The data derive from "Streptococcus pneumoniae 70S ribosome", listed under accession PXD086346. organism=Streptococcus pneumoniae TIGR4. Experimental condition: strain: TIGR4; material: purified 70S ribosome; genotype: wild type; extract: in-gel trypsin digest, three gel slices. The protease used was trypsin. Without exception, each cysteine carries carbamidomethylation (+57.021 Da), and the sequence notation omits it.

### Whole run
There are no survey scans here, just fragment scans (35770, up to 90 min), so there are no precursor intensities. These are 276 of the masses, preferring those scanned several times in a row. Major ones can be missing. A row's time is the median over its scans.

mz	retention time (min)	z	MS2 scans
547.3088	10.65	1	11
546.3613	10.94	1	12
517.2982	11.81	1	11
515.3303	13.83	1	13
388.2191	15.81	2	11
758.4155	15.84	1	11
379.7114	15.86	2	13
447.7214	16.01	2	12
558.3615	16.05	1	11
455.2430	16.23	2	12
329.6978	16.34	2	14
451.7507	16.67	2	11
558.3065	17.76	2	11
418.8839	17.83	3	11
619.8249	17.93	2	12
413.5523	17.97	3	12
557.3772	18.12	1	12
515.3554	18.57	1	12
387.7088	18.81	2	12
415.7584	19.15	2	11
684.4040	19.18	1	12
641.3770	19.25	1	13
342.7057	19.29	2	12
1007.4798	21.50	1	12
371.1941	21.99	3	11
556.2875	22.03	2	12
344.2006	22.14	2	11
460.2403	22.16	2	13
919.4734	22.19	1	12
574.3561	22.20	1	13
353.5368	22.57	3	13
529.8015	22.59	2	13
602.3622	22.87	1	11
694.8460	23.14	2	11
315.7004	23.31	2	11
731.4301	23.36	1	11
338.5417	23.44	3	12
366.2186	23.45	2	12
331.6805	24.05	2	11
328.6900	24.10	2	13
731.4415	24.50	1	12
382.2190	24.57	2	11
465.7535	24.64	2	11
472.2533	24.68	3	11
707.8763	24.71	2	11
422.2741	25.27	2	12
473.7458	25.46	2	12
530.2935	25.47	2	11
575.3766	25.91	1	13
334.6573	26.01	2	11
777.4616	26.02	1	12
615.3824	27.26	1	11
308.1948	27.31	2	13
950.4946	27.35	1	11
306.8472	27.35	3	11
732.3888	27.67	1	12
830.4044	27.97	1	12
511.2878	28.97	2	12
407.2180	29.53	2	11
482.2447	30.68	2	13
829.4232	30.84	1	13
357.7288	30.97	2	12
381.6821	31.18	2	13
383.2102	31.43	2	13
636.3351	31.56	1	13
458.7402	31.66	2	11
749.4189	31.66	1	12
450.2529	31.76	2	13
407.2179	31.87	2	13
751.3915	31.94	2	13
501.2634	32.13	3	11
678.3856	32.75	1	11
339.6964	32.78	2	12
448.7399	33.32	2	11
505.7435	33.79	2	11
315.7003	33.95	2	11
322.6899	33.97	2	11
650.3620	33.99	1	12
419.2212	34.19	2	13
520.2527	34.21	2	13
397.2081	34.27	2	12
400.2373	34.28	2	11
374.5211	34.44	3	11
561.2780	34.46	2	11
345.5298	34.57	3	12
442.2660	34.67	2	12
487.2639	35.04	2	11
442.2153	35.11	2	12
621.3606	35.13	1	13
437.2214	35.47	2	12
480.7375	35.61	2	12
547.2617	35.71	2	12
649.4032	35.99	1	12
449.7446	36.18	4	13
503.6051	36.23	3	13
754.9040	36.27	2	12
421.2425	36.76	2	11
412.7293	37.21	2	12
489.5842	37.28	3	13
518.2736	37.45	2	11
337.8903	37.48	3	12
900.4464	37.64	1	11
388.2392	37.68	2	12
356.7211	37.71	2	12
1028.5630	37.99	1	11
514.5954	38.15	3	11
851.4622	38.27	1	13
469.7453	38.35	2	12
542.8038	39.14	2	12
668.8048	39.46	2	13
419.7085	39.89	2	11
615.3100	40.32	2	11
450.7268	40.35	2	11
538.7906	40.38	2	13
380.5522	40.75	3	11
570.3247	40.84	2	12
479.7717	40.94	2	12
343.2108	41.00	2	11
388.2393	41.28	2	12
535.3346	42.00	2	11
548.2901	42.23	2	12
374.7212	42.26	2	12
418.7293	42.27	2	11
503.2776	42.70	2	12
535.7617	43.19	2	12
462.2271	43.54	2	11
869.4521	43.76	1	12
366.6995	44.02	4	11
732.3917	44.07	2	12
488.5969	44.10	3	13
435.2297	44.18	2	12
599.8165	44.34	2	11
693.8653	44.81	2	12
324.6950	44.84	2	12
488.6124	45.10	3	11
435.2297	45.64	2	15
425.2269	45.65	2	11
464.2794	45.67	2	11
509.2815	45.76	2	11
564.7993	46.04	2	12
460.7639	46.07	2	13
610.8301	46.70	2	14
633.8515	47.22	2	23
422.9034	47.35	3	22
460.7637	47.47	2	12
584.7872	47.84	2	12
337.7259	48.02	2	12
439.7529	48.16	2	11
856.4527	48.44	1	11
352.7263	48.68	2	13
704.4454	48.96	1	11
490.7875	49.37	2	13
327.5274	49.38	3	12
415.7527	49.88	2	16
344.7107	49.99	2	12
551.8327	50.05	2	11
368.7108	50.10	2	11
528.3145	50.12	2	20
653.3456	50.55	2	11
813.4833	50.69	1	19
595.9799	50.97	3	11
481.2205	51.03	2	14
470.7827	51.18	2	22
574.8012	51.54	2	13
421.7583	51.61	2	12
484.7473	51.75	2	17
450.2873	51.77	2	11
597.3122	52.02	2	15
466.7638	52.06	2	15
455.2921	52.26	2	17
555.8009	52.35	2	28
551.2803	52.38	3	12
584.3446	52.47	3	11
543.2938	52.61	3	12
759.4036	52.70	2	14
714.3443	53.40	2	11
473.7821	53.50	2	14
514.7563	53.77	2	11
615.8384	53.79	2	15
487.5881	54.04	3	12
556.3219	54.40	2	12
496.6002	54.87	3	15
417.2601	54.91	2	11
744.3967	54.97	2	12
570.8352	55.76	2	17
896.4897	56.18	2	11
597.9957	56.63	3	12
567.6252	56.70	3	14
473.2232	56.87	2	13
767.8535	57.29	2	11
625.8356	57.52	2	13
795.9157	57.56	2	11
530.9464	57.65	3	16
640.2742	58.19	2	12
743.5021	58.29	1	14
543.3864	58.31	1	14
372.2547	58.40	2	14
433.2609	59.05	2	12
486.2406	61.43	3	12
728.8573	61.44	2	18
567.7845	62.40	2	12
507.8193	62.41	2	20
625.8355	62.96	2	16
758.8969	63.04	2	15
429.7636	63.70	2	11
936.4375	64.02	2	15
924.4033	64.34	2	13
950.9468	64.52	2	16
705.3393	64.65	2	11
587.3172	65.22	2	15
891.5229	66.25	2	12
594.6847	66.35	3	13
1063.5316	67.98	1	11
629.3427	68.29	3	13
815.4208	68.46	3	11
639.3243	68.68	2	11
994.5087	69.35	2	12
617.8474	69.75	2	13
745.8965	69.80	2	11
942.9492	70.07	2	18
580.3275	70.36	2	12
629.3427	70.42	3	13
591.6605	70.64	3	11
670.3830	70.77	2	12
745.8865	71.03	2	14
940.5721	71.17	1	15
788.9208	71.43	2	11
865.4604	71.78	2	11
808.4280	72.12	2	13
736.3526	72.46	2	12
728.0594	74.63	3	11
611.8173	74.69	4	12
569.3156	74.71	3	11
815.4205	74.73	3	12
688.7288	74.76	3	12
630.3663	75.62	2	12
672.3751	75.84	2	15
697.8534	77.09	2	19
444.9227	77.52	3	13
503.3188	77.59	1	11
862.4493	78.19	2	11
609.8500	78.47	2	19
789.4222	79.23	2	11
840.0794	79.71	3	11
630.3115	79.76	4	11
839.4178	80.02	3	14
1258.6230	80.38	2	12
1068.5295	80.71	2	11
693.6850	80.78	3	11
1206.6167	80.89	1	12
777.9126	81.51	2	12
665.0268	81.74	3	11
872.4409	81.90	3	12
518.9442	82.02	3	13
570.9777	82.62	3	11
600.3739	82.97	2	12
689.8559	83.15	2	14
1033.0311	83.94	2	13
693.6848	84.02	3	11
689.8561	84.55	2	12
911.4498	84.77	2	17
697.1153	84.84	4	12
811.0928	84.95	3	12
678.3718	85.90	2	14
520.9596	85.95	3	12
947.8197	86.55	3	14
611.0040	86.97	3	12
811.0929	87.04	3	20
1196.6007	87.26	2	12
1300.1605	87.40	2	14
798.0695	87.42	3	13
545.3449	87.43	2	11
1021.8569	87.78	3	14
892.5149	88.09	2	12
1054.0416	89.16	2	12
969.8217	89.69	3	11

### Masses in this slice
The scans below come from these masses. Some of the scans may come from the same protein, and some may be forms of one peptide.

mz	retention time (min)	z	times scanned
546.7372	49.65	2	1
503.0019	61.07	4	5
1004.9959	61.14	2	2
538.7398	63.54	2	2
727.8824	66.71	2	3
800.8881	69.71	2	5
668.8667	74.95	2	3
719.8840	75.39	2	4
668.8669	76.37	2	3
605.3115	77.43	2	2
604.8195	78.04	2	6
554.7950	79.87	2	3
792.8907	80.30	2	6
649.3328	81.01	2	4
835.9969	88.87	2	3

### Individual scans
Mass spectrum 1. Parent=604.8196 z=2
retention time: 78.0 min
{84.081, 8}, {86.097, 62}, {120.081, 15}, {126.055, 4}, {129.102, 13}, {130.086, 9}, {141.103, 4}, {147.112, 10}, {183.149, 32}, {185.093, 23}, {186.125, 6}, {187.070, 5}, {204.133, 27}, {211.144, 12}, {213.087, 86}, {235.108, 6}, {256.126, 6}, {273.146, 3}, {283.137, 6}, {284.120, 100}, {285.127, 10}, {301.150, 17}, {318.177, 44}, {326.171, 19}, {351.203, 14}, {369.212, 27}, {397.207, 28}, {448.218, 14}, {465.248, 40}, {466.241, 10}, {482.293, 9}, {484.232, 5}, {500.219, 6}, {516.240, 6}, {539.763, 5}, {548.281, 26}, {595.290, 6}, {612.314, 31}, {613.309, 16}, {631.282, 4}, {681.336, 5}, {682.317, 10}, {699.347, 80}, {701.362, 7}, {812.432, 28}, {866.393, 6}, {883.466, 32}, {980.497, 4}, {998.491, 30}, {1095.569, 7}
Ranking:
1. LPDALSFFNGK: 99%
From: PTS system glucose-specific EIICBA component (exp5, P35595)
Annotated peaks:
{84.081, 8} imm. K-17, {86.097, 62} imm. L/I, {120.081, 15} imm. F, {126.055, 4} unknown, {129.102, 13} y1-18, {130.086, 9} y1-17, {141.103, 4} unknown, {147.112, 10} y1, {183.149, 32} a2, {185.093, 23} internal PD-28, {186.125, 6} y2-18, {187.070, 5} internal DA, {204.133, 27} y2, {211.144, 12} b2, {213.087, 86} internal PD, {235.108, 6} internal SF, {256.126, 6} unknown, {273.146, 3} unknown, {283.137, 6} unknown, {284.120, 100} unknown, {285.127, 10} unknown, {301.150, 17} y3-17, {318.177, 44} y3, {326.171, 19} b3, {351.203, 14} unknown, {369.212, 27} a4, {397.207, 28} b4, {448.218, 14} y4-17, {465.248, 40} y4, {466.241, 10} unknown, {482.293, 9} unknown, {484.232, 5} unknown, {500.219, 6} unknown, {516.240, 6} unknown, {539.763, 5} y10-17^2, {548.281, 26} y10^2, {595.290, 6} y5-17, {612.314, 31} y5, {613.309, 16} unknown, {631.282, 4} unknown, {681.336, 5} y6-18, {682.317, 10} y6-17, {699.347, 80} y6, {701.362, 7} unknown, {812.432, 28} y7, {866.393, 6} unknown, {883.466, 32} y8, {980.497, 4} y9-18, {998.491, 30} y9, {1095.569, 7} unknown

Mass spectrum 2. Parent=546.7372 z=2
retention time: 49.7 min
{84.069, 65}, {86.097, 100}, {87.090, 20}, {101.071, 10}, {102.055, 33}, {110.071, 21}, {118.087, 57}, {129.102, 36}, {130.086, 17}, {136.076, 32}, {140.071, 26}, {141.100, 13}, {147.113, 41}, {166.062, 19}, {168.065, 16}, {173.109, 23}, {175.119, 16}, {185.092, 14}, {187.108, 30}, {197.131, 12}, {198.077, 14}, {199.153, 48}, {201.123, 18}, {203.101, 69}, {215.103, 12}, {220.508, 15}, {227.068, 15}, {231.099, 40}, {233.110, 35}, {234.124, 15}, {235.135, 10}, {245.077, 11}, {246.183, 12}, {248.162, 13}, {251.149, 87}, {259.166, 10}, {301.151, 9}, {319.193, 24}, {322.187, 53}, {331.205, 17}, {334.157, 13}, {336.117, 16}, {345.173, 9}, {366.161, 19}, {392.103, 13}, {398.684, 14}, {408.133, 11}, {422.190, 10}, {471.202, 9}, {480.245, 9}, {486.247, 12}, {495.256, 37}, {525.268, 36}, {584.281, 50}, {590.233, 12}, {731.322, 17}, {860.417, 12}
Ranking:
1. LHAFDM[Oxidation]EDV: 99%
From: Maltodextrin transport system permease protein MalC (malC, P0A4N1)
Annotated peaks:
{84.069, 65} unknown, {86.097, 100} imm. L/I, {87.090, 20} unknown, {101.071, 10} unknown, {102.055, 33} imm. E, {110.071, 21} imm. H, {118.087, 57} y1, {129.102, 36} unknown, {130.086, 17} unknown, {136.076, 32} unknown, {140.071, 26} unknown, {141.100, 13} unknown, {147.113, 41} unknown, {166.062, 19} unknown, {168.065, 16} unknown, {173.109, 23} unknown, {175.119, 16} unknown, {185.092, 14} unknown, {187.108, 30} unknown, {197.131, 12} unknown, {198.077, 14} unknown, {199.153, 48} unknown, {201.123, 18} unknown, {203.101, 69} unknown, {215.103, 12} y2-18, {220.508, 15} unknown, {227.068, 15} unknown, {231.099, 40} unknown, {233.110, 35} y2, {234.124, 15} unknown, {235.135, 10} b4^2, {245.077, 11} unknown, {246.183, 12} unknown, {248.162, 13} unknown, {251.149, 87} b2, {259.166, 10} unknown, {301.151, 9} unknown, {319.193, 24} unknown, {322.187, 53} b3, {331.205, 17} unknown, {334.157, 13} unknown, {336.117, 16} unknown, {345.173, 9} unknown, {366.161, 19} b6^2, {392.103, 13} unknown, {398.684, 14} unknown, {408.133, 11} unknown, {422.190, 10} unknown, {471.202, 9} internal HAFD, {480.245, 9} unknown, {486.247, 12} unknown, {495.256, 37} unknown, {525.268, 36} unknown, {584.281, 50} b5, {590.233, 12} unknown, {731.322, 17} b6, {860.417, 12} unknown

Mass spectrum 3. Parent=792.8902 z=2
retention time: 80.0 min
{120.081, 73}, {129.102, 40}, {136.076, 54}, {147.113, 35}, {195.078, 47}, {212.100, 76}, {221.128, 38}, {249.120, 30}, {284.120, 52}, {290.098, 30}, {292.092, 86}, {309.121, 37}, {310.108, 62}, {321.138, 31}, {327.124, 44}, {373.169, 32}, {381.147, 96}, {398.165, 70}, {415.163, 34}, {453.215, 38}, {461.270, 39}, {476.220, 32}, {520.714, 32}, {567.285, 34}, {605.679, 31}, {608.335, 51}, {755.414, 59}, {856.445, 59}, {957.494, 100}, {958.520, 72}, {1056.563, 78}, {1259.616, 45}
Ranking:
1. NPDAMVTTFFGGSIK: 99%
From: PTS system glucose-specific EIICBA component (exp5, P35595)
Annotated peaks:
{120.081, 73} imm. F, {129.102, 40} y1-18, {136.076, 54} unknown, {147.113, 35} y1, {195.078, 47} b2-17, {212.100, 76} b2, {221.128, 38} internal TF-28, {249.120, 30} internal TF, {284.120, 52} internal PDA, {290.098, 30} unknown, {292.092, 86} unknown, {309.121, 37} b3-18, {310.108, 62} b3-17, {321.138, 31} unknown, {327.124, 44} b3, {373.169, 32} unknown, {381.147, 96} b4-17, {398.165, 70} b4, {415.163, 34} internal PDAM, {453.215, 38} unknown, {461.270, 39} y5, {476.220, 32} unknown, {520.714, 32} unknown, {567.285, 34} unknown, {605.679, 31} unknown, {608.335, 51} y6, {755.414, 59} y7, {856.445, 59} y8, {957.494, 100} y9, {958.520, 72} unknown, {1056.563, 78} y10, {1259.616, 45} unknown

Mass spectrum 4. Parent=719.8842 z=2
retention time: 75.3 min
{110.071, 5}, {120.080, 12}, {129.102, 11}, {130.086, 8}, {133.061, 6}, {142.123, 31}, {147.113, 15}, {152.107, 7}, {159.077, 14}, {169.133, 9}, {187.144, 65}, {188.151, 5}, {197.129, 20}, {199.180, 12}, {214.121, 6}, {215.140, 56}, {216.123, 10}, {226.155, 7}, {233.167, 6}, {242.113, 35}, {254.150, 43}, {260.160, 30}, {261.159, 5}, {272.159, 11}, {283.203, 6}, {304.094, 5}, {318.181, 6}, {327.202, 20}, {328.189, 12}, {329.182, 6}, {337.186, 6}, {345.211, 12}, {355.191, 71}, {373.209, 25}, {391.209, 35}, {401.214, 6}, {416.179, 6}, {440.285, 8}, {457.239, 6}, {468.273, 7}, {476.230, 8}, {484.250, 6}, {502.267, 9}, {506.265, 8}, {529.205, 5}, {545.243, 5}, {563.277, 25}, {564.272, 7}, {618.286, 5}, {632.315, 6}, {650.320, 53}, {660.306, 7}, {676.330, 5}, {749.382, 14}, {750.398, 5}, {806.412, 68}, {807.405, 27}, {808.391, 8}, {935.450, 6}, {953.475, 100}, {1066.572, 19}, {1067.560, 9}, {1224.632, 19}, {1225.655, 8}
Ranking:
1. ITGTIFGVSGDMLK: 99%
From: PTS system glucose-specific EIICBA component (exp5, P35595)
Annotated peaks:
{110.071, 5} unknown, {120.080, 12} imm. F, {129.102, 11} y1-18, {130.086, 8} y1-17, {133.061, 6} unknown, {142.123, 31} unknown, {147.113, 15} y1, {152.107, 7} unknown, {159.077, 14} internal TG, {169.133, 9} unknown, {187.144, 65} a2, {188.151, 5} unknown, {197.129, 20} b2-18, {199.180, 12} unknown, {214.121, 6} unknown, {215.140, 56} b2, {216.123, 10} unknown, {226.155, 7} unknown, {233.167, 6} internal IF-28, {242.113, 35} unknown, {254.150, 43} b3-18, {260.160, 30} unknown, {261.159, 5} internal IF, {272.159, 11} b3, {283.203, 6} unknown, {304.094, 5} internal GDM, {318.181, 6} internal IFG, {327.202, 20} unknown, {328.189, 12} unknown, {329.182, 6} unknown, {337.186, 6} unknown, {345.211, 12} unknown, {355.191, 71} unknown, {373.209, 25} b4, {391.209, 35} unknown, {401.214, 6} unknown, {416.179, 6} unknown, {440.285, 8} unknown, {457.239, 6} unknown, {468.273, 7} unknown, {476.230, 8} unknown, {484.250, 6} unknown, {502.267, 9} unknown, {506.265, 8} y4, {529.205, 5} unknown, {545.243, 5} unknown, {563.277, 25} y5, {564.272, 7} unknown, {618.286, 5} unknown, {632.315, 6} y6-18, {650.320, 53} y6, {660.306, 7} unknown, {676.330, 5} unknown, {749.382, 14} y7, {750.398, 5} unknown, {806.412, 68} y8, {807.405, 27} unknown, {808.391, 8} unknown, {935.450, 6} unknown, {953.475, 100} y9, {1066.572, 19} y10, {1067.560, 9} unknown, {1224.632, 19} y12, {1225.655, 8} unknown

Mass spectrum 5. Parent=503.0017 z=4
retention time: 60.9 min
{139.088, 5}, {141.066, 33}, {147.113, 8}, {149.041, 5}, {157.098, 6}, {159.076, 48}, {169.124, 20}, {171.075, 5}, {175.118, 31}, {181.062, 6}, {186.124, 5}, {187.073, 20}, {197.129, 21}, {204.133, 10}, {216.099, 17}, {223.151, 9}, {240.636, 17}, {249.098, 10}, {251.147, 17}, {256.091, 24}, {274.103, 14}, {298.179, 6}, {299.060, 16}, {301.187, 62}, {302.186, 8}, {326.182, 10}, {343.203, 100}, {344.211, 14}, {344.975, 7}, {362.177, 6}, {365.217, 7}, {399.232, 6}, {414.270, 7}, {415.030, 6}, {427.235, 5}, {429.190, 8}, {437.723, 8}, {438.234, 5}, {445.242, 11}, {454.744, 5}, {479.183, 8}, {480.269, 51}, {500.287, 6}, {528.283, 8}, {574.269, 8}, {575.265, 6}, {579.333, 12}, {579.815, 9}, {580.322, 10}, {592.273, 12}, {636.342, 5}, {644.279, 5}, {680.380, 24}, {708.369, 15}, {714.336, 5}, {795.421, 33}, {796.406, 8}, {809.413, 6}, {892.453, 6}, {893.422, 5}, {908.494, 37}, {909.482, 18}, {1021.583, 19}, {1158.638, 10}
Ranking:
1. GTDASQYQHLLDTVHPAR: 99%
From: PTS system glucose-specific EIICBA component (exp5, P35595)
Annotated peaks:
{139.088, 5} unknown, {141.066, 33} b2-18, {147.113, 8} unknown, {149.041, 5} unknown, {157.098, 6} unknown, {159.076, 48} b2, {169.124, 20} unknown, {171.075, 5} unknown, {175.118, 31} y1, {181.062, 6} unknown, {186.124, 5} unknown, {187.073, 20} internal DA, {197.129, 21} unknown, {204.133, 10} unknown, {216.099, 17} internal SQ, {223.151, 9} unknown, {240.636, 17} y4^2, {249.098, 10} unknown, {251.147, 17} unknown, {256.091, 24} b3-18, {274.103, 14} b3, {298.179, 6} unknown, {299.060, 16} unknown, {301.187, 62} unknown, {302.186, 8} unknown, {326.182, 10} y3-17, {343.203, 100} y3, {344.211, 14} unknown, {344.975, 7} unknown, {362.177, 6} unknown, {365.217, 7} unknown, {399.232, 6} unknown, {414.270, 7} unknown, {415.030, 6} unknown, {427.235, 5} unknown, {429.190, 8} internal YQH, {437.723, 8} unknown, {438.234, 5} unknown, {445.242, 11} unknown, {454.744, 5} y8^2, {479.183, 8} unknown, {480.269, 51} y4, {500.287, 6} unknown, {528.283, 8} unknown, {574.269, 8} unknown, {575.265, 6} unknown, {579.333, 12} y5, {579.815, 9} y10^2, {580.322, 10} y10^2+i, {592.273, 12} unknown, {636.342, 5} unknown, {644.279, 5} unknown, {680.380, 24} y6, {708.369, 15} unknown, {714.336, 5} unknown, {795.421, 33} y7, {796.406, 8} unknown, {809.413, 6} unknown, {892.453, 6} unknown, {893.422, 5} unknown, {908.494, 37} y8, {909.482, 18} unknown, {1021.583, 19} y9, {1158.638, 10} y10

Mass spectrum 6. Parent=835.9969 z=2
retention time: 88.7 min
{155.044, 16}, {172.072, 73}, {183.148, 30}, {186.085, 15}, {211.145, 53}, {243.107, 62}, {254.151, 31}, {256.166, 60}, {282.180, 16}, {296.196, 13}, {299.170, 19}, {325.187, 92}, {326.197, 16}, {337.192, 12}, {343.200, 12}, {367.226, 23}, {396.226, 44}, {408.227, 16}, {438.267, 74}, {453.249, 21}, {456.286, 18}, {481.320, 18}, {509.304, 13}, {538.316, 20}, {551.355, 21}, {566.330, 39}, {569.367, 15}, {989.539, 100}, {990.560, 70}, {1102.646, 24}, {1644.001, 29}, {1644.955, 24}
Ranking:
1. AALLSIIPGLGQIYNK: 85%
2. AALSLIIPGLGQIYNK: 5%
These differ by one swap of neighbours.
From: Maltodextrin transport system permease protein MalC (malC, P0A4N1)
Annotated peaks under the best match:
{155.044, 16} unknown, {172.072, 73} unknown, {183.148, 30} unknown, {186.085, 15} unknown, {211.145, 53} unknown, {243.107, 62} unknown, {254.151, 31} unknown, {256.166, 60} b3, {282.180, 16} unknown, {296.196, 13} unknown, {299.170, 19} internal LGQ, {325.187, 92} internal PGLG, {326.197, 16} unknown, {337.192, 12} unknown, {343.200, 12} unknown, {367.226, 23} unknown, {396.226, 44} unknown, {408.227, 16} unknown, {438.267, 74} b5-18, {453.249, 21} internal PGLGQ, {456.286, 18} b5, {481.320, 18} unknown, {509.304, 13} unknown, {538.316, 20} unknown, {551.355, 21} b6-18, {566.330, 39} internal PGLGQI, {569.367, 15} b6, {989.539, 100} y9, {990.560, 70} unknown, {1102.646, 24} y10, {1644.001, 29} unknown, {1644.955, 24} unknown

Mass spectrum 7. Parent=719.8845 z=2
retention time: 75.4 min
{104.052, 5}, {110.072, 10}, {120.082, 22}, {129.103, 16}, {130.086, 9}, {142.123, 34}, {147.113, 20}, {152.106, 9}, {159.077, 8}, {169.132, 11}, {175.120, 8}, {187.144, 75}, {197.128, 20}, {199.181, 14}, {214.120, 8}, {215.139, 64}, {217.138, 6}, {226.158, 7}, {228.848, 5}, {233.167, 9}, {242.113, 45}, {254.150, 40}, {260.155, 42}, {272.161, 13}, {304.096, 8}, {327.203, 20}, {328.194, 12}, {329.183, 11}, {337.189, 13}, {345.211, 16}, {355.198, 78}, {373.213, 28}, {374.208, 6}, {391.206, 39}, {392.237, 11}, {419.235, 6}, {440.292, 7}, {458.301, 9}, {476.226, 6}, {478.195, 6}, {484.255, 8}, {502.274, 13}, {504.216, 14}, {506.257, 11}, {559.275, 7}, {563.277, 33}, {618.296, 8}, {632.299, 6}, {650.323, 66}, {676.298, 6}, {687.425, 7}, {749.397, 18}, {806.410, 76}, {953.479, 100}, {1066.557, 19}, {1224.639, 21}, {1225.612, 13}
The same precursor as scan 4 and at about the same time. Shared peaks include that scan's y4, y5, y6, y7, y8, y9, y10 and y12.
Ranking:
1. ITGTIFGVSGDMLK: 99%
From: PTS system glucose-specific EIICBA component (exp5, P35595)
Annotated peaks:
{104.052, 5} imm. M, {110.072, 10} unknown, {120.082, 22} imm. F, {129.103, 16} y1-18, {130.086, 9} y1-17, {142.123, 34} unknown, {147.113, 20} y1, {152.106, 9} unknown, {159.077, 8} internal TG, {169.132, 11} unknown, {175.120, 8} unknown, {187.144, 75} a2, {197.128, 20} b2-18, {199.181, 14} unknown, {214.120, 8} unknown, {215.139, 64} b2, {217.138, 6} unknown, {226.158, 7} unknown, {228.848, 5} unknown, {233.167, 9} unknown, {242.113, 45} unknown, {254.150, 40} b3-18, {260.155, 42} unknown, {272.161, 13} b3, {304.096, 8} internal GDM, {327.203, 20} unknown, {328.194, 12} unknown, {329.183, 11} unknown, {337.189, 13} unknown, {345.211, 16} a4, {355.198, 78} b4-18, {373.213, 28} b4, {374.208, 6} y3-17, {391.206, 39} unknown, {392.237, 11} unknown, {419.235, 6} unknown, {440.292, 7} unknown, {458.301, 9} unknown, {476.226, 6} unknown, {478.195, 6} unknown, {484.255, 8} unknown, {502.274, 13} unknown, {504.216, 14} unknown, {506.257, 11} y4, {559.275, 7} unknown, {563.277, 33} y5, {618.296, 8} unknown, {632.299, 6} y6-18, {650.323, 66} y6, {676.298, 6} unknown, {687.425, 7} unknown, {749.397, 18} y7, {806.410, 76} y8, {953.479, 100} y9, {1066.557, 19} y10, {1224.639, 21} y12, {1225.612, 13} unknown

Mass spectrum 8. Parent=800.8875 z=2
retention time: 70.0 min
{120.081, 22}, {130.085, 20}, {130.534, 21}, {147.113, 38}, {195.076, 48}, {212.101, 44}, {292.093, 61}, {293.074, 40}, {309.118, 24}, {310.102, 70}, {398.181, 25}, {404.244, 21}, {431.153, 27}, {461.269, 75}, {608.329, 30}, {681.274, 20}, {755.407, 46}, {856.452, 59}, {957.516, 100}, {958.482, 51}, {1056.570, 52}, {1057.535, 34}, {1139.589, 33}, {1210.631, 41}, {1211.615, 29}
Against scan 3, the neutral mass is about 15.99 Da heavier. The peaks in common include scan 3's b2, y1, y5, y6, y7, y8 and y10.
Ranking:
1. NPDAM[Oxidation]VTTFFGGSIK: 99%
From: PTS system glucose-specific EIICBA component (exp5, P35595)
Annotated peaks:
{120.081, 22} imm. F, {130.085, 20} y1-17, {130.534, 21} unknown, {147.113, 38} y1, {195.076, 48} b2-17, {212.101, 44} b2, {292.093, 61} unknown, {293.074, 40} unknown, {309.118, 24} b3-18, {310.102, 70} b3-17, {398.181, 25} unknown, {404.244, 21} y4, {431.153, 27} unknown, {461.269, 75} y5, {608.329, 30} y6, {681.274, 20} unknown, {755.407, 46} y7, {856.452, 59} y8, {957.516, 100} y9, {958.482, 51} unknown, {1056.570, 52} y10, {1057.535, 34} unknown, {1139.589, 33} unknown, {1210.631, 41} unknown, {1211.615, 29} unknown

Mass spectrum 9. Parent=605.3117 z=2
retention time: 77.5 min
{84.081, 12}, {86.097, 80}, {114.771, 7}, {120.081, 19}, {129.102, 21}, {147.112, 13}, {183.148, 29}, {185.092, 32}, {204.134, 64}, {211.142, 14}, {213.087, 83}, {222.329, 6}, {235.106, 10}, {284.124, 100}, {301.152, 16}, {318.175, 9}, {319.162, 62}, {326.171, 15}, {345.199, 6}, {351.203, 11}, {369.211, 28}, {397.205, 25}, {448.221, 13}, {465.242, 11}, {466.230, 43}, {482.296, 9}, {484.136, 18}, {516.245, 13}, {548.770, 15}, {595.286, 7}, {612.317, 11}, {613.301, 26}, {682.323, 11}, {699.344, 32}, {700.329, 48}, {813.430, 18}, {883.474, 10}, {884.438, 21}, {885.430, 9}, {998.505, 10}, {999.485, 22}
Relative to scan 1, the neutral mass is about 0.98 Da heavier. Recurring here: that scan's b2, b3, b4, y1 and y2. Moved by the same mass: that scan's y3 to 319.162, y4 to 466.230, y5 to 613.301, y6 to 700.329, y7 to 813.430.
Ranking:
1. LPDALSFFN[Deamidated]GK: 95%
From: PTS system glucose-specific EIICBA component (exp5, P35595)
Annotated peaks:
{84.081, 12} imm. K-17, {86.097, 80} imm. L/I, {114.771, 7} unknown, {120.081, 19} imm. F, {129.102, 21} y1-18, {147.112, 13} y1, {183.148, 29} a2, {185.092, 32} internal PD-28, {204.134, 64} y2, {211.142, 14} b2, {213.087, 83} internal PD, {222.329, 6} unknown, {235.106, 10} internal SF, {284.124, 100} internal PDA, {301.152, 16} y3-18, {318.175, 9} unknown, {319.162, 62} y3, {326.171, 15} b3, {345.199, 6} unknown, {351.203, 11} unknown, {369.211, 28} a4, {397.205, 25} b4, {448.221, 13} y4-18, {465.242, 11} unknown, {466.230, 43} y4, {482.296, 9} unknown, {484.136, 18} unknown, {516.245, 13} unknown, {548.770, 15} y10^2, {595.286, 7} unknown, {612.317, 11} unknown, {613.301, 26} y5, {682.323, 11} y6-18, {699.344, 32} unknown, {700.329, 48} y6, {813.430, 18} y7, {883.474, 10} unknown, {884.438, 21} y8, {885.430, 9} unknown, {998.505, 10} unknown, {999.485, 22} y9

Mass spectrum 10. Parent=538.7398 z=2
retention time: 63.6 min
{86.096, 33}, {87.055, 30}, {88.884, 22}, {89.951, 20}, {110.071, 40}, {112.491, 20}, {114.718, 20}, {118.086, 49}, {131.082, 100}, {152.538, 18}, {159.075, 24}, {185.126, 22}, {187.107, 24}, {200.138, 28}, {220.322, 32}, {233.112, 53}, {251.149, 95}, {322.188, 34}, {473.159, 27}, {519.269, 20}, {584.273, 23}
Against scan 2, the neutral mass is about 15.99 Da lighter. The peaks in common include that scan's b2, b3, b5, y1 and y2.
Ranking:
1. LHAFDMEDV: 99%
From: Maltodextrin transport system permease protein MalC (malC, P0A4N1)
Annotated peaks:
{86.096, 33} imm. L/I, {87.055, 30} unknown, {88.884, 22} unknown, {89.951, 20} unknown, {110.071, 40} imm. H, {112.491, 20} unknown, {114.718, 20} unknown, {118.086, 49} y1, {131.082, 100} unknown, {152.538, 18} unknown, {159.075, 24} unknown, {185.126, 22} unknown, {187.107, 24} unknown, {200.138, 28} unknown, {220.322, 32} unknown, {233.112, 53} y2, {251.149, 95} b2, {322.188, 34} b3, {473.159, 27} unknown, {519.269, 20} unknown, {584.273, 23} b5

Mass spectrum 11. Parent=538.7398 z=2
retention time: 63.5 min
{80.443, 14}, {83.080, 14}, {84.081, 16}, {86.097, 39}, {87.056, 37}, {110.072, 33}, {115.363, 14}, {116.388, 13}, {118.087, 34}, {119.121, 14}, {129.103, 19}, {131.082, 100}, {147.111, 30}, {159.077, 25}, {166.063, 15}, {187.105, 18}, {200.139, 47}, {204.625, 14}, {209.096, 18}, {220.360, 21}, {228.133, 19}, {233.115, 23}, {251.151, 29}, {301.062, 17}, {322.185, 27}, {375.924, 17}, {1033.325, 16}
The same precursor as scan 10 and at about the same time. Shared peaks include that scan's b2, b3, y1 and y2.
Ranking:
1. LHAFDMEDV: 95%
From: Maltodextrin transport system permease protein MalC (malC, P0A4N1)
Annotated peaks:
{80.443, 14} unknown, {83.080, 14} unknown, {84.081, 16} unknown, {86.097, 39} imm. L/I, {87.056, 37} unknown, {110.072, 33} imm. H, {115.363, 14} unknown, {116.388, 13} unknown, {118.087, 34} y1, {119.121, 14} unknown, {129.103, 19} unknown, {131.082, 100} unknown, {147.111, 30} unknown, {159.077, 25} unknown, {166.063, 15} unknown, {187.105, 18} unknown, {200.139, 47} unknown, {204.625, 14} unknown, {209.096, 18} unknown, {220.360, 21} unknown, {228.133, 19} unknown, {233.115, 23} y2, {251.151, 29} b2, {301.062, 17} unknown, {322.185, 27} b3, {375.924, 17} unknown, {1033.325, 16} unknown

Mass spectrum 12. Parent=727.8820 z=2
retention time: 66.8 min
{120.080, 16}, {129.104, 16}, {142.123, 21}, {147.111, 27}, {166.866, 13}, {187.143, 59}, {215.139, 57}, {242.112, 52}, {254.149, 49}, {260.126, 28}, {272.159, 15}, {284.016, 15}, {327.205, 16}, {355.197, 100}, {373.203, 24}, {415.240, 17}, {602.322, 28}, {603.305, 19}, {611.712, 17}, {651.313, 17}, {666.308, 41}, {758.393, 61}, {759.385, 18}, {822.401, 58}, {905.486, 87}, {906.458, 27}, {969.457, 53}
Against scan 7, this peptide measures about 15.99 Da heavier. Shared peaks include scan 7's b2, b3, b4 and y1. Shifted by that mass: that scan's y6 to 666.308, y8 to 822.401, y9 to 969.457.
Ranking:
1. ITGTIFGVSGDM[Oxidation]LK: 99%
From: PTS system glucose-specific EIICBA component (exp5, P35595)
Annotated peaks:
{120.080, 16} imm. F, {129.104, 16} unknown, {142.123, 21} unknown, {147.111, 27} y1, {166.866, 13} unknown, {187.143, 59} a2, {215.139, 57} b2, {242.112, 52} unknown, {254.149, 49} b3-18, {260.126, 28} unknown, {272.159, 15} b3, {284.016, 15} unknown, {327.205, 16} unknown, {355.197, 100} b4-18, {373.203, 24} b4, {415.240, 17} unknown, {602.322, 28} unknown, {603.305, 19} unknown, {611.712, 17} unknown, {651.313, 17} unknown, {666.308, 41} y6, {758.393, 61} unknown, {759.385, 18} unknown, {822.401, 58} y8, {905.486, 87} unknown, {906.458, 27} unknown, {969.457, 53} y9

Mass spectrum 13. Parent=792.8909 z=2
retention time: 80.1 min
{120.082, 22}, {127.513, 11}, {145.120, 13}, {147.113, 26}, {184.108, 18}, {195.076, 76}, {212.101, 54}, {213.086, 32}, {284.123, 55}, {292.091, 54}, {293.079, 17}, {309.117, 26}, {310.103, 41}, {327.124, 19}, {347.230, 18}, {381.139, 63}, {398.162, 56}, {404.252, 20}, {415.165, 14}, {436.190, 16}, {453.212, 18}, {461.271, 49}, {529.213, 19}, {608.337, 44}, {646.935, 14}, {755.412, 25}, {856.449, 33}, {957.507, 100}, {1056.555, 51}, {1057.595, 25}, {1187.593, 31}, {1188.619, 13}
The same precursor as scan 3 and at about the same time. Shared peaks include that scan's b4, y1, y5, y6, y7, y8, y9 and y10.
Ranking:
1. NPDAMVTTFFGGSIK: 99%
From: PTS system glucose-specific EIICBA component (exp5, P35595)
Annotated peaks:
{120.082, 22} imm. F, {127.513, 11} unknown, {145.120, 13} unknown, {147.113, 26} y1, {184.108, 18} a2, {195.076, 76} b2-17, {212.101, 54} b2, {213.086, 32} internal PD, {284.123, 55} internal PDA, {292.091, 54} unknown, {293.079, 17} unknown, {309.117, 26} b3-18, {310.103, 41} b3-17, {327.124, 19} b3, {347.230, 18} y3, {381.139, 63} b4-17, {398.162, 56} b4, {404.252, 20} y4, {415.165, 14} internal PDAM, {436.190, 16} unknown, {453.212, 18} internal TFFG, {461.271, 49} y5, {529.213, 19} b5, {608.337, 44} y6, {646.935, 14} unknown, {755.412, 25} y7, {856.449, 33} y8, {957.507, 100} y9, {1056.555, 51} y10, {1057.595, 25} unknown, {1187.593, 31} y11, {1188.619, 13} unknown

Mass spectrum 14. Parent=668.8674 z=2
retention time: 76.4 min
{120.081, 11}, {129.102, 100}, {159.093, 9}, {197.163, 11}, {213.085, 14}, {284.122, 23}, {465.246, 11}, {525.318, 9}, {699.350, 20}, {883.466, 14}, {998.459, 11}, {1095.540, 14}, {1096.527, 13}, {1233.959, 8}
Compared with scan 1, this peptide measures about 128.10 Da heavier. Recurring here: that scan's y4, y6 and y8.
Ranking:
1. KLPDALSFFNGK: 90%
From: PTS system glucose-specific EIICBA component (exp5, P35595)
Annotated peaks:
{120.081, 11} imm. F, {129.102, 100} y1-18, {159.093, 9} unknown, {197.163, 11} unknown, {213.085, 14} unknown, {284.122, 23} internal PDA, {465.246, 11} y4, {525.318, 9} unknown, {699.350, 20} y6, {883.466, 14} y8, {998.459, 11} unknown, {1095.540, 14} y10, {1096.527, 13} unknown, {1233.959, 8} unknown

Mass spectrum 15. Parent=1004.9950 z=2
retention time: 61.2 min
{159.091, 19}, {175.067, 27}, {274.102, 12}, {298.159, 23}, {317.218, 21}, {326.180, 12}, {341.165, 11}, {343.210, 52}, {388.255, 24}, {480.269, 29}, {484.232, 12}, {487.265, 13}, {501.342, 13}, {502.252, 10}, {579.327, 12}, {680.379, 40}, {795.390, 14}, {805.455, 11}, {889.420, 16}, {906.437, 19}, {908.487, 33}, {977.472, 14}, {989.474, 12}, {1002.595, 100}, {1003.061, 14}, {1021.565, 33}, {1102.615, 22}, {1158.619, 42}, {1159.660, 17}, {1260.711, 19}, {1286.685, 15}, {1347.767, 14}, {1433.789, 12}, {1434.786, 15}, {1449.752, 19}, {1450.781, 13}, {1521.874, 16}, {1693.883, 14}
Same neutral mass as scan 5, in a different charge state and at about the same time. The peaks in common include scan 5's b3, y3, y4, y5, y6, y8, y9 and y10.
Ranking:
1. GTDASQYQHLLDTVHPAR: 99%
From: PTS system glucose-specific EIICBA component (exp5, P35595)
Annotated peaks:
{159.091, 19} unknown, {175.067, 27} unknown, {274.102, 12} b3, {298.159, 23} unknown, {317.218, 21} unknown, {326.180, 12} y3-17, {341.165, 11} unknown, {343.210, 52} y3, {388.255, 24} unknown, {480.269, 29} y4, {484.232, 12} unknown, {487.265, 13} unknown, {501.342, 13} unknown, {502.252, 10} unknown, {579.327, 12} y5, {680.379, 40} y6, {795.390, 14} y7, {805.455, 11} unknown, {889.420, 16} unknown, {906.437, 19} unknown, {908.487, 33} y8, {977.472, 14} unknown, {989.474, 12} unknown, {1002.595, 100} unknown, {1003.061, 14} unknown, {1021.565, 33} y9, {1102.615, 22} unknown, {1158.619, 42} y10, {1159.660, 17} unknown, {1260.711, 19} unknown, {1286.685, 15} y11, {1347.767, 14} unknown, {1433.789, 12} unknown, {1434.786, 15} unknown, {1449.752, 19} y12, {1450.781, 13} unknown, {1521.874, 16} unknown, {1693.883, 14} unknown

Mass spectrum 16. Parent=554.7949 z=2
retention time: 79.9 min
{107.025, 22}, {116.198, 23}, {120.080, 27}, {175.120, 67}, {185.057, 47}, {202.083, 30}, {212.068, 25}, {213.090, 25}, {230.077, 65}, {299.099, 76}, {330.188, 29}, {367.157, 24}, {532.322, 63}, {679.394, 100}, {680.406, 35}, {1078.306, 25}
Ranking:
1. DNSLFMLIR: 99%
From: Maltodextrin transport system permease protein MalC (malC, P0A4N1)
Annotated peaks:
{107.025, 22} unknown, {116.198, 23} unknown, {120.080, 27} imm. F, {175.120, 67} y1, {185.057, 47} unknown, {202.083, 30} a2, {212.068, 25} b2-18, {213.090, 25} unknown, {230.077, 65} b2, {299.099, 76} b3-18, {330.188, 29} unknown, {367.157, 24} unknown, {532.322, 63} y4, {679.394, 100} y5, {680.406, 35} unknown, {1078.306, 25} unknown

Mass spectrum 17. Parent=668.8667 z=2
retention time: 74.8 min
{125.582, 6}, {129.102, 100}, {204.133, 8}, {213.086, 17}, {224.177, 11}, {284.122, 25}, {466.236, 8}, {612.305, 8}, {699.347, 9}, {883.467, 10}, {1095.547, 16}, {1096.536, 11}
The same precursor as scan 14, but 2 min earlier. Recurring here: scan 14's y6, y8 and y10.
Ranking:
1. KLPDALSFFNGK: 90%
From: PTS system glucose-specific EIICBA component (exp5, P35595)
Annotated peaks:
{125.582, 6} unknown, {129.102, 100} y1-18, {204.133, 8} y2, {213.086, 17} unknown, {224.177, 11} b2-18, {284.122, 25} internal PDA, {466.236, 8} unknown, {612.305, 8} unknown, {699.347, 9} y6, {883.467, 10} y8, {1095.547, 16} y10, {1096.536, 11} unknown

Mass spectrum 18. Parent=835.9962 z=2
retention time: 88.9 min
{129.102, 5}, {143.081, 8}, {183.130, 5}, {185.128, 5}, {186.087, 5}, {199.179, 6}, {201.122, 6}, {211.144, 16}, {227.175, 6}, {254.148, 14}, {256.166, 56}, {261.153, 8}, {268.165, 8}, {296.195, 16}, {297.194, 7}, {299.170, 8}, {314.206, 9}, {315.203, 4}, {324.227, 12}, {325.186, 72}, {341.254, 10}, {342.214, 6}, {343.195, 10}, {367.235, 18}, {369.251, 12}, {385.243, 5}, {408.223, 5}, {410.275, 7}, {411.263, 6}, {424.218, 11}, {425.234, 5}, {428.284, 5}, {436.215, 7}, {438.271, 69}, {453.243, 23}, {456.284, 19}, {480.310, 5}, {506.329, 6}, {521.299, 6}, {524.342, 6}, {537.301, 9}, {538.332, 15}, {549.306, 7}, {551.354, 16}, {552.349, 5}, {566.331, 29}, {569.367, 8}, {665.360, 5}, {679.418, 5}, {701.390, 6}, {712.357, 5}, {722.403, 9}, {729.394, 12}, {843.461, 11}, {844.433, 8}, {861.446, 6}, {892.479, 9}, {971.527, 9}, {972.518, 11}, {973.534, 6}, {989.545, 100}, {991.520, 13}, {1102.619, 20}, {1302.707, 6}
The same precursor as scan 6 and at about the same time. Recurring here: that scan's b3, b5, b6 and y9.
Ranking:
1. AALLSIIPGLGQIYNK: 99%
From: Maltodextrin transport system permease protein MalC (malC, P0A4N1)
Annotated peaks:
{129.102, 5} y1-18, {143.081, 8} b2, {183.130, 5} unknown, {185.128, 5} internal AL, {186.087, 5} internal GQ, {199.179, 6} internal LL-28, {201.122, 6} internal LS, {211.144, 16} internal IP, {227.175, 6} internal LL, {254.148, 14} unknown, {256.166, 56} b3, {261.153, 8} y2, {268.165, 8} internal IPG, {296.195, 16} internal LLS-18, {297.194, 7} unknown, {299.170, 8} internal LGQ, {314.206, 9} internal LLS, {315.203, 4} unknown, {324.227, 12} internal IIP, {325.186, 72} internal PGLG, {341.254, 10} a4, {342.214, 6} unknown, {343.195, 10} unknown, {367.235, 18} unknown, {369.251, 12} b4, {385.243, 5} internal ALLS, {408.223, 5} unknown, {410.275, 7} unknown, {411.263, 6} unknown, {424.218, 11} y3, {425.234, 5} unknown, {428.284, 5} a5, {436.215, 7} unknown, {438.271, 69} b5-18, {453.243, 23} internal PGLGQ, {456.284, 19} b5, {480.310, 5} unknown, {506.329, 6} unknown, {521.299, 6} unknown, {524.342, 6} unknown, {537.301, 9} y4, {538.332, 15} unknown, {549.306, 7} unknown, {551.354, 16} b6-18, {552.349, 5} unknown, {566.331, 29} internal PGLGQI, {569.367, 8} b6, {665.360, 5} y5, {679.418, 5} unknown, {701.390, 6} unknown, {712.357, 5} unknown, {722.403, 9} unknown, {729.394, 12} unknown, {843.461, 11} unknown, {844.433, 8} unknown, {861.446, 6} unknown, {892.479, 9} y8, {971.527, 9} unknown, {972.518, 11} y9-17, {973.534, 6} unknown, {989.545, 100} y9, {991.520, 13} unknown, {1102.619, 20} y10, {1302.707, 6} unknown

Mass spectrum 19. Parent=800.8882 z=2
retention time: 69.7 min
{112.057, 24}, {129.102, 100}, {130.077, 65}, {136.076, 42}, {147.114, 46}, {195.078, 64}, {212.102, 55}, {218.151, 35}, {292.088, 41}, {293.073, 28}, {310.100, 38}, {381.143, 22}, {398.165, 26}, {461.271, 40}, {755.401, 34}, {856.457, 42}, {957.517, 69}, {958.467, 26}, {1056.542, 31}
The same precursor as scan 8 and at about the same time. Shared peaks include scan 8's b2, y1, y5, y7, y8 and y9.
Ranking:
1. NPDAM[Oxidation]VTTFFGGSIK: 99%
From: PTS system glucose-specific EIICBA component (exp5, P35595)
Annotated peaks:
{112.057, 24} unknown, {129.102, 100} y1-18, {130.077, 65} unknown, {136.076, 42} unknown, {147.114, 46} y1, {195.078, 64} b2-17, {212.102, 55} b2, {218.151, 35} unknown, {292.088, 41} unknown, {293.073, 28} unknown, {310.100, 38} b3-17, {381.143, 22} b4-17, {398.165, 26} b4, {461.271, 40} y5, {755.401, 34} y7, {856.457, 42} y8, {957.517, 69} y9, {958.467, 26} unknown, {1056.542, 31} unknown

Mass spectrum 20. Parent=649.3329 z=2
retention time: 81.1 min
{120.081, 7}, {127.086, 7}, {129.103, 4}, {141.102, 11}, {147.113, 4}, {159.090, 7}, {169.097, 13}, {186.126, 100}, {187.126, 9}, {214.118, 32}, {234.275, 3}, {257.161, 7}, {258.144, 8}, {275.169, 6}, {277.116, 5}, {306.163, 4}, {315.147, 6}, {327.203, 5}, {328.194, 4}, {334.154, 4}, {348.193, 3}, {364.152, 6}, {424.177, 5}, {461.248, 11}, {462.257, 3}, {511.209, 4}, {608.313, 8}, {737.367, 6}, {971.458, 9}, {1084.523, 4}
Ranking:
1. NVLSFEFWQK: 99%
From: PTS system glucose-specific EIICBA component (exp5, P35595)
Annotated peaks:
{120.081, 7} imm. F, {127.086, 7} unknown, {129.103, 4} y1-18, {141.102, 11} unknown, {147.113, 4} y1, {159.090, 7} imm. W, {169.097, 13} unknown, {186.126, 100} a2, {187.126, 9} unknown, {214.118, 32} b2, {234.275, 3} unknown, {257.161, 7} y2-18, {258.144, 8} y2-17, {275.169, 6} y2, {277.116, 5} internal FE, {306.163, 4} unknown, {315.147, 6} internal WQ, {327.203, 5} b3, {328.194, 4} unknown, {334.154, 4} internal FW, {348.193, 3} internal LSF, {364.152, 6} internal SFE, {424.177, 5} unknown, {461.248, 11} y3, {462.257, 3} unknown, {511.209, 4} unknown, {608.313, 8} y4, {737.367, 6} y5, {971.458, 9} y7, {1084.523, 4} unknown

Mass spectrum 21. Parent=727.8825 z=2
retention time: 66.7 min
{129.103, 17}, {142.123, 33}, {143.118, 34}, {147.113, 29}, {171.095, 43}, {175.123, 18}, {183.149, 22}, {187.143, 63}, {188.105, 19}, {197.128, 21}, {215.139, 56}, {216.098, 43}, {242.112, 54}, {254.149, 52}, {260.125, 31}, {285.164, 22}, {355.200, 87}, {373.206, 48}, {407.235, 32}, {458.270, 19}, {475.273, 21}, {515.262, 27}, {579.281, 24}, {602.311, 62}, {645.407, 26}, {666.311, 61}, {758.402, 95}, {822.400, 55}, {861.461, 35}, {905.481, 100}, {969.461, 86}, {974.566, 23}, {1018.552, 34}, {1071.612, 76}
Same precursor as scan 12 and at about the same time. Shared peaks include that scan's b2, b4, y1, y6, y8 and y9.
Ranking:
1. ITGTIFGVSGDM[Oxidation]LK: 99%
From: PTS system glucose-specific EIICBA component (exp5, P35595)
Annotated peaks:
{129.103, 17} y1-18, {142.123, 33} unknown, {143.118, 34} unknown, {147.113, 29} y1, {171.095, 43} unknown, {175.123, 18} unknown, {183.149, 22} unknown, {187.143, 63} a2, {188.105, 19} unknown, {197.128, 21} b2-18, {215.139, 56} b2, {216.098, 43} unknown, {242.112, 54} internal TGT-18, {254.149, 52} b3-18, {260.125, 31} internal TGT, {285.164, 22} unknown, {355.200, 87} b4-18, {373.206, 48} b4, {407.235, 32} y3, {458.270, 19} unknown, {475.273, 21} unknown, {515.262, 27} unknown, {579.281, 24} y5, {602.311, 62} y6-64, {645.407, 26} unknown, {666.311, 61} y6, {758.402, 95} y8-64, {822.400, 55} y8, {861.461, 35} unknown, {905.481, 100} unknown, {969.461, 86} y9, {974.566, 23} unknown, {1018.552, 34} y10-64, {1071.612, 76} unknown

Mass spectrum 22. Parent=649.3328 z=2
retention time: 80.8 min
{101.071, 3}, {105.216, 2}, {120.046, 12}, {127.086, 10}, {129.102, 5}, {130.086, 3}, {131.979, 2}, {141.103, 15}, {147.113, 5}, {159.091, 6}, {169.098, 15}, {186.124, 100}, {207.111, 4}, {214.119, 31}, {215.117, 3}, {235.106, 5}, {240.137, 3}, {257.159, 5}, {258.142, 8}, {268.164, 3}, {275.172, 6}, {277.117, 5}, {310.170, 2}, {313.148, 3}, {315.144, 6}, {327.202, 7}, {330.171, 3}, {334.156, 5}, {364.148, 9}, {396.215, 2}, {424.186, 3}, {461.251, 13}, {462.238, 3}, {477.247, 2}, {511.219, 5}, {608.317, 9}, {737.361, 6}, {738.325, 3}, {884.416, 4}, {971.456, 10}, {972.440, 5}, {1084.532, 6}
The same precursor as scan 20 and at about the same time. Recurring here: scan 20's b2, b3, y1, y2, y3, y4, y5 and y7.
Ranking:
1. NVLSFEFWQK: 99%
From: PTS system glucose-specific EIICBA component (exp5, P35595)
Annotated peaks:
{101.071, 3} imm. Q, {105.216, 2} unknown, {120.046, 12} unknown, {127.086, 10} unknown, {129.102, 5} y1-18, {130.086, 3} y1-17, {131.979, 2} unknown, {141.103, 15} unknown, {147.113, 5} y1, {159.091, 6} imm. W, {169.098, 15} unknown, {186.124, 100} a2, {207.111, 4} internal SF-28, {214.119, 31} b2, {215.117, 3} unknown, {235.106, 5} internal SF, {240.137, 3} unknown, {257.159, 5} y2-18, {258.142, 8} y2-17, {268.164, 3} unknown, {275.172, 6} y2, {277.117, 5} internal FE, {310.170, 2} unknown, {313.148, 3} unknown, {315.144, 6} internal WQ, {327.202, 7} b3, {330.171, 3} unknown, {334.156, 5} internal FW, {364.148, 9} internal SFE, {396.215, 2} unknown, {424.186, 3} internal FEF, {461.251, 13} y3, {462.238, 3} unknown, {477.247, 2} unknown, {511.219, 5} internal SFEF, {608.317, 9} y4, {737.361, 6} y5, {738.325, 3} unknown, {884.416, 4} y6, {971.456, 10} y7, {972.440, 5} unknown, {1084.532, 6} y8

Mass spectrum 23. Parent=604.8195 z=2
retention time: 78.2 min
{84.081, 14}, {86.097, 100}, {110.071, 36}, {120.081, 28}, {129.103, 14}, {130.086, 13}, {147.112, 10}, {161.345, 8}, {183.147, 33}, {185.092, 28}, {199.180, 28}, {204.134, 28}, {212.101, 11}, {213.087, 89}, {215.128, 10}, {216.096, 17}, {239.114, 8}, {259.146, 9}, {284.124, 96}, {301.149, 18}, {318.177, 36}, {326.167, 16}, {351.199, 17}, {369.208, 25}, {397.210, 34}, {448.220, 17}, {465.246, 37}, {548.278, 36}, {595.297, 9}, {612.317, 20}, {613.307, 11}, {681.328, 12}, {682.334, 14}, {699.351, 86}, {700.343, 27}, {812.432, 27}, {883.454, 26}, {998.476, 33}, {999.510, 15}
The same precursor as scan 1 and at about the same time. Shared peaks include that scan's y3, y4, y5, y6, y7, y8, y9 and y10^2.
Ranking:
1. LPDALSFFNGK: 99%
From: PTS system glucose-specific EIICBA component (exp5, P35595)
Annotated peaks:
{84.081, 14} imm. K-17, {86.097, 100} imm. L/I, {110.071, 36} unknown, {120.081, 28} imm. F, {129.103, 14} y1-18, {130.086, 13} y1-17, {147.112, 10} y1, {161.345, 8} unknown, {183.147, 33} a2, {185.092, 28} internal PD-28, {199.180, 28} unknown, {204.134, 28} y2, {212.101, 11} unknown, {213.087, 89} internal PD, {215.128, 10} unknown, {216.096, 17} unknown, {239.114, 8} unknown, {259.146, 9} unknown, {284.124, 96} internal PDA, {301.149, 18} y3-17, {318.177, 36} y3, {326.167, 16} b3, {351.199, 17} unknown, {369.208, 25} unknown, {397.210, 34} b4, {448.220, 17} y4-17, {465.246, 37} y4, {548.278, 36} y10^2, {595.297, 9} y5-17, {612.317, 20} y5, {613.307, 11} unknown, {681.328, 12} y6-18, {682.334, 14} unknown, {699.351, 86} y6, {700.343, 27} unknown, {812.432, 27} y7, {883.454, 26} y8, {998.476, 33} y9, {999.510, 15} unknown

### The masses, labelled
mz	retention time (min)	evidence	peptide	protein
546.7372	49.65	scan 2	LHAFDM[Oxidation]EDV	malC
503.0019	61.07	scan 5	GTDASQYQHLLDTVHPAR	exp5
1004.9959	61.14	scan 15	GTDASQYQHLLDTVHPAR	exp5
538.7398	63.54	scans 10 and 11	LHAFDMEDV	malC
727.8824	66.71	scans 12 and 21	ITGTIFGVSGDM[Oxidation]LK	exp5
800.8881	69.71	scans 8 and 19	NPDAM[Oxidation]VTTFFGGSIK	exp5
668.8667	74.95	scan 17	KLPDALSFFNGK	exp5
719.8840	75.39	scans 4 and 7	ITGTIFGVSGDMLK	exp5
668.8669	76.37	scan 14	KLPDALSFFNGK	exp5
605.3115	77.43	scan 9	LPDALSFFN[Deamidated]GK	exp5
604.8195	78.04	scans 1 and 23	LPDALSFFNGK	exp5
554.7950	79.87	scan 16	DNSLFMLIR	malC
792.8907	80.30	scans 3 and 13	NPDAMVTTFFGGSIK	exp5
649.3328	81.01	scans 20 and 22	NVLSFEFWQK	exp5
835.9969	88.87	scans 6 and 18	AALLSIIPGLGQIYNK	malC

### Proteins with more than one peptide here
- Scans 1, 3, 4, 5, 7, 8, 9, 12, 13, 14, 15, 17, 19, 20, 21, 22 and 23: 6 peptides of PTS system glucose-specific EIICBA component (exp5, P35595). These scans cover residues 8-17, 103-131, 171-182 and 293-310 of its 726 residues.
- Scans 2, 6, 10, 11, 16 and 18: 3 peptides of Maltodextrin transport system permease protein MalC (malC, P0A4N1). These scans cover residues 14-29, 69-77 and 427-435 of its 435 residues.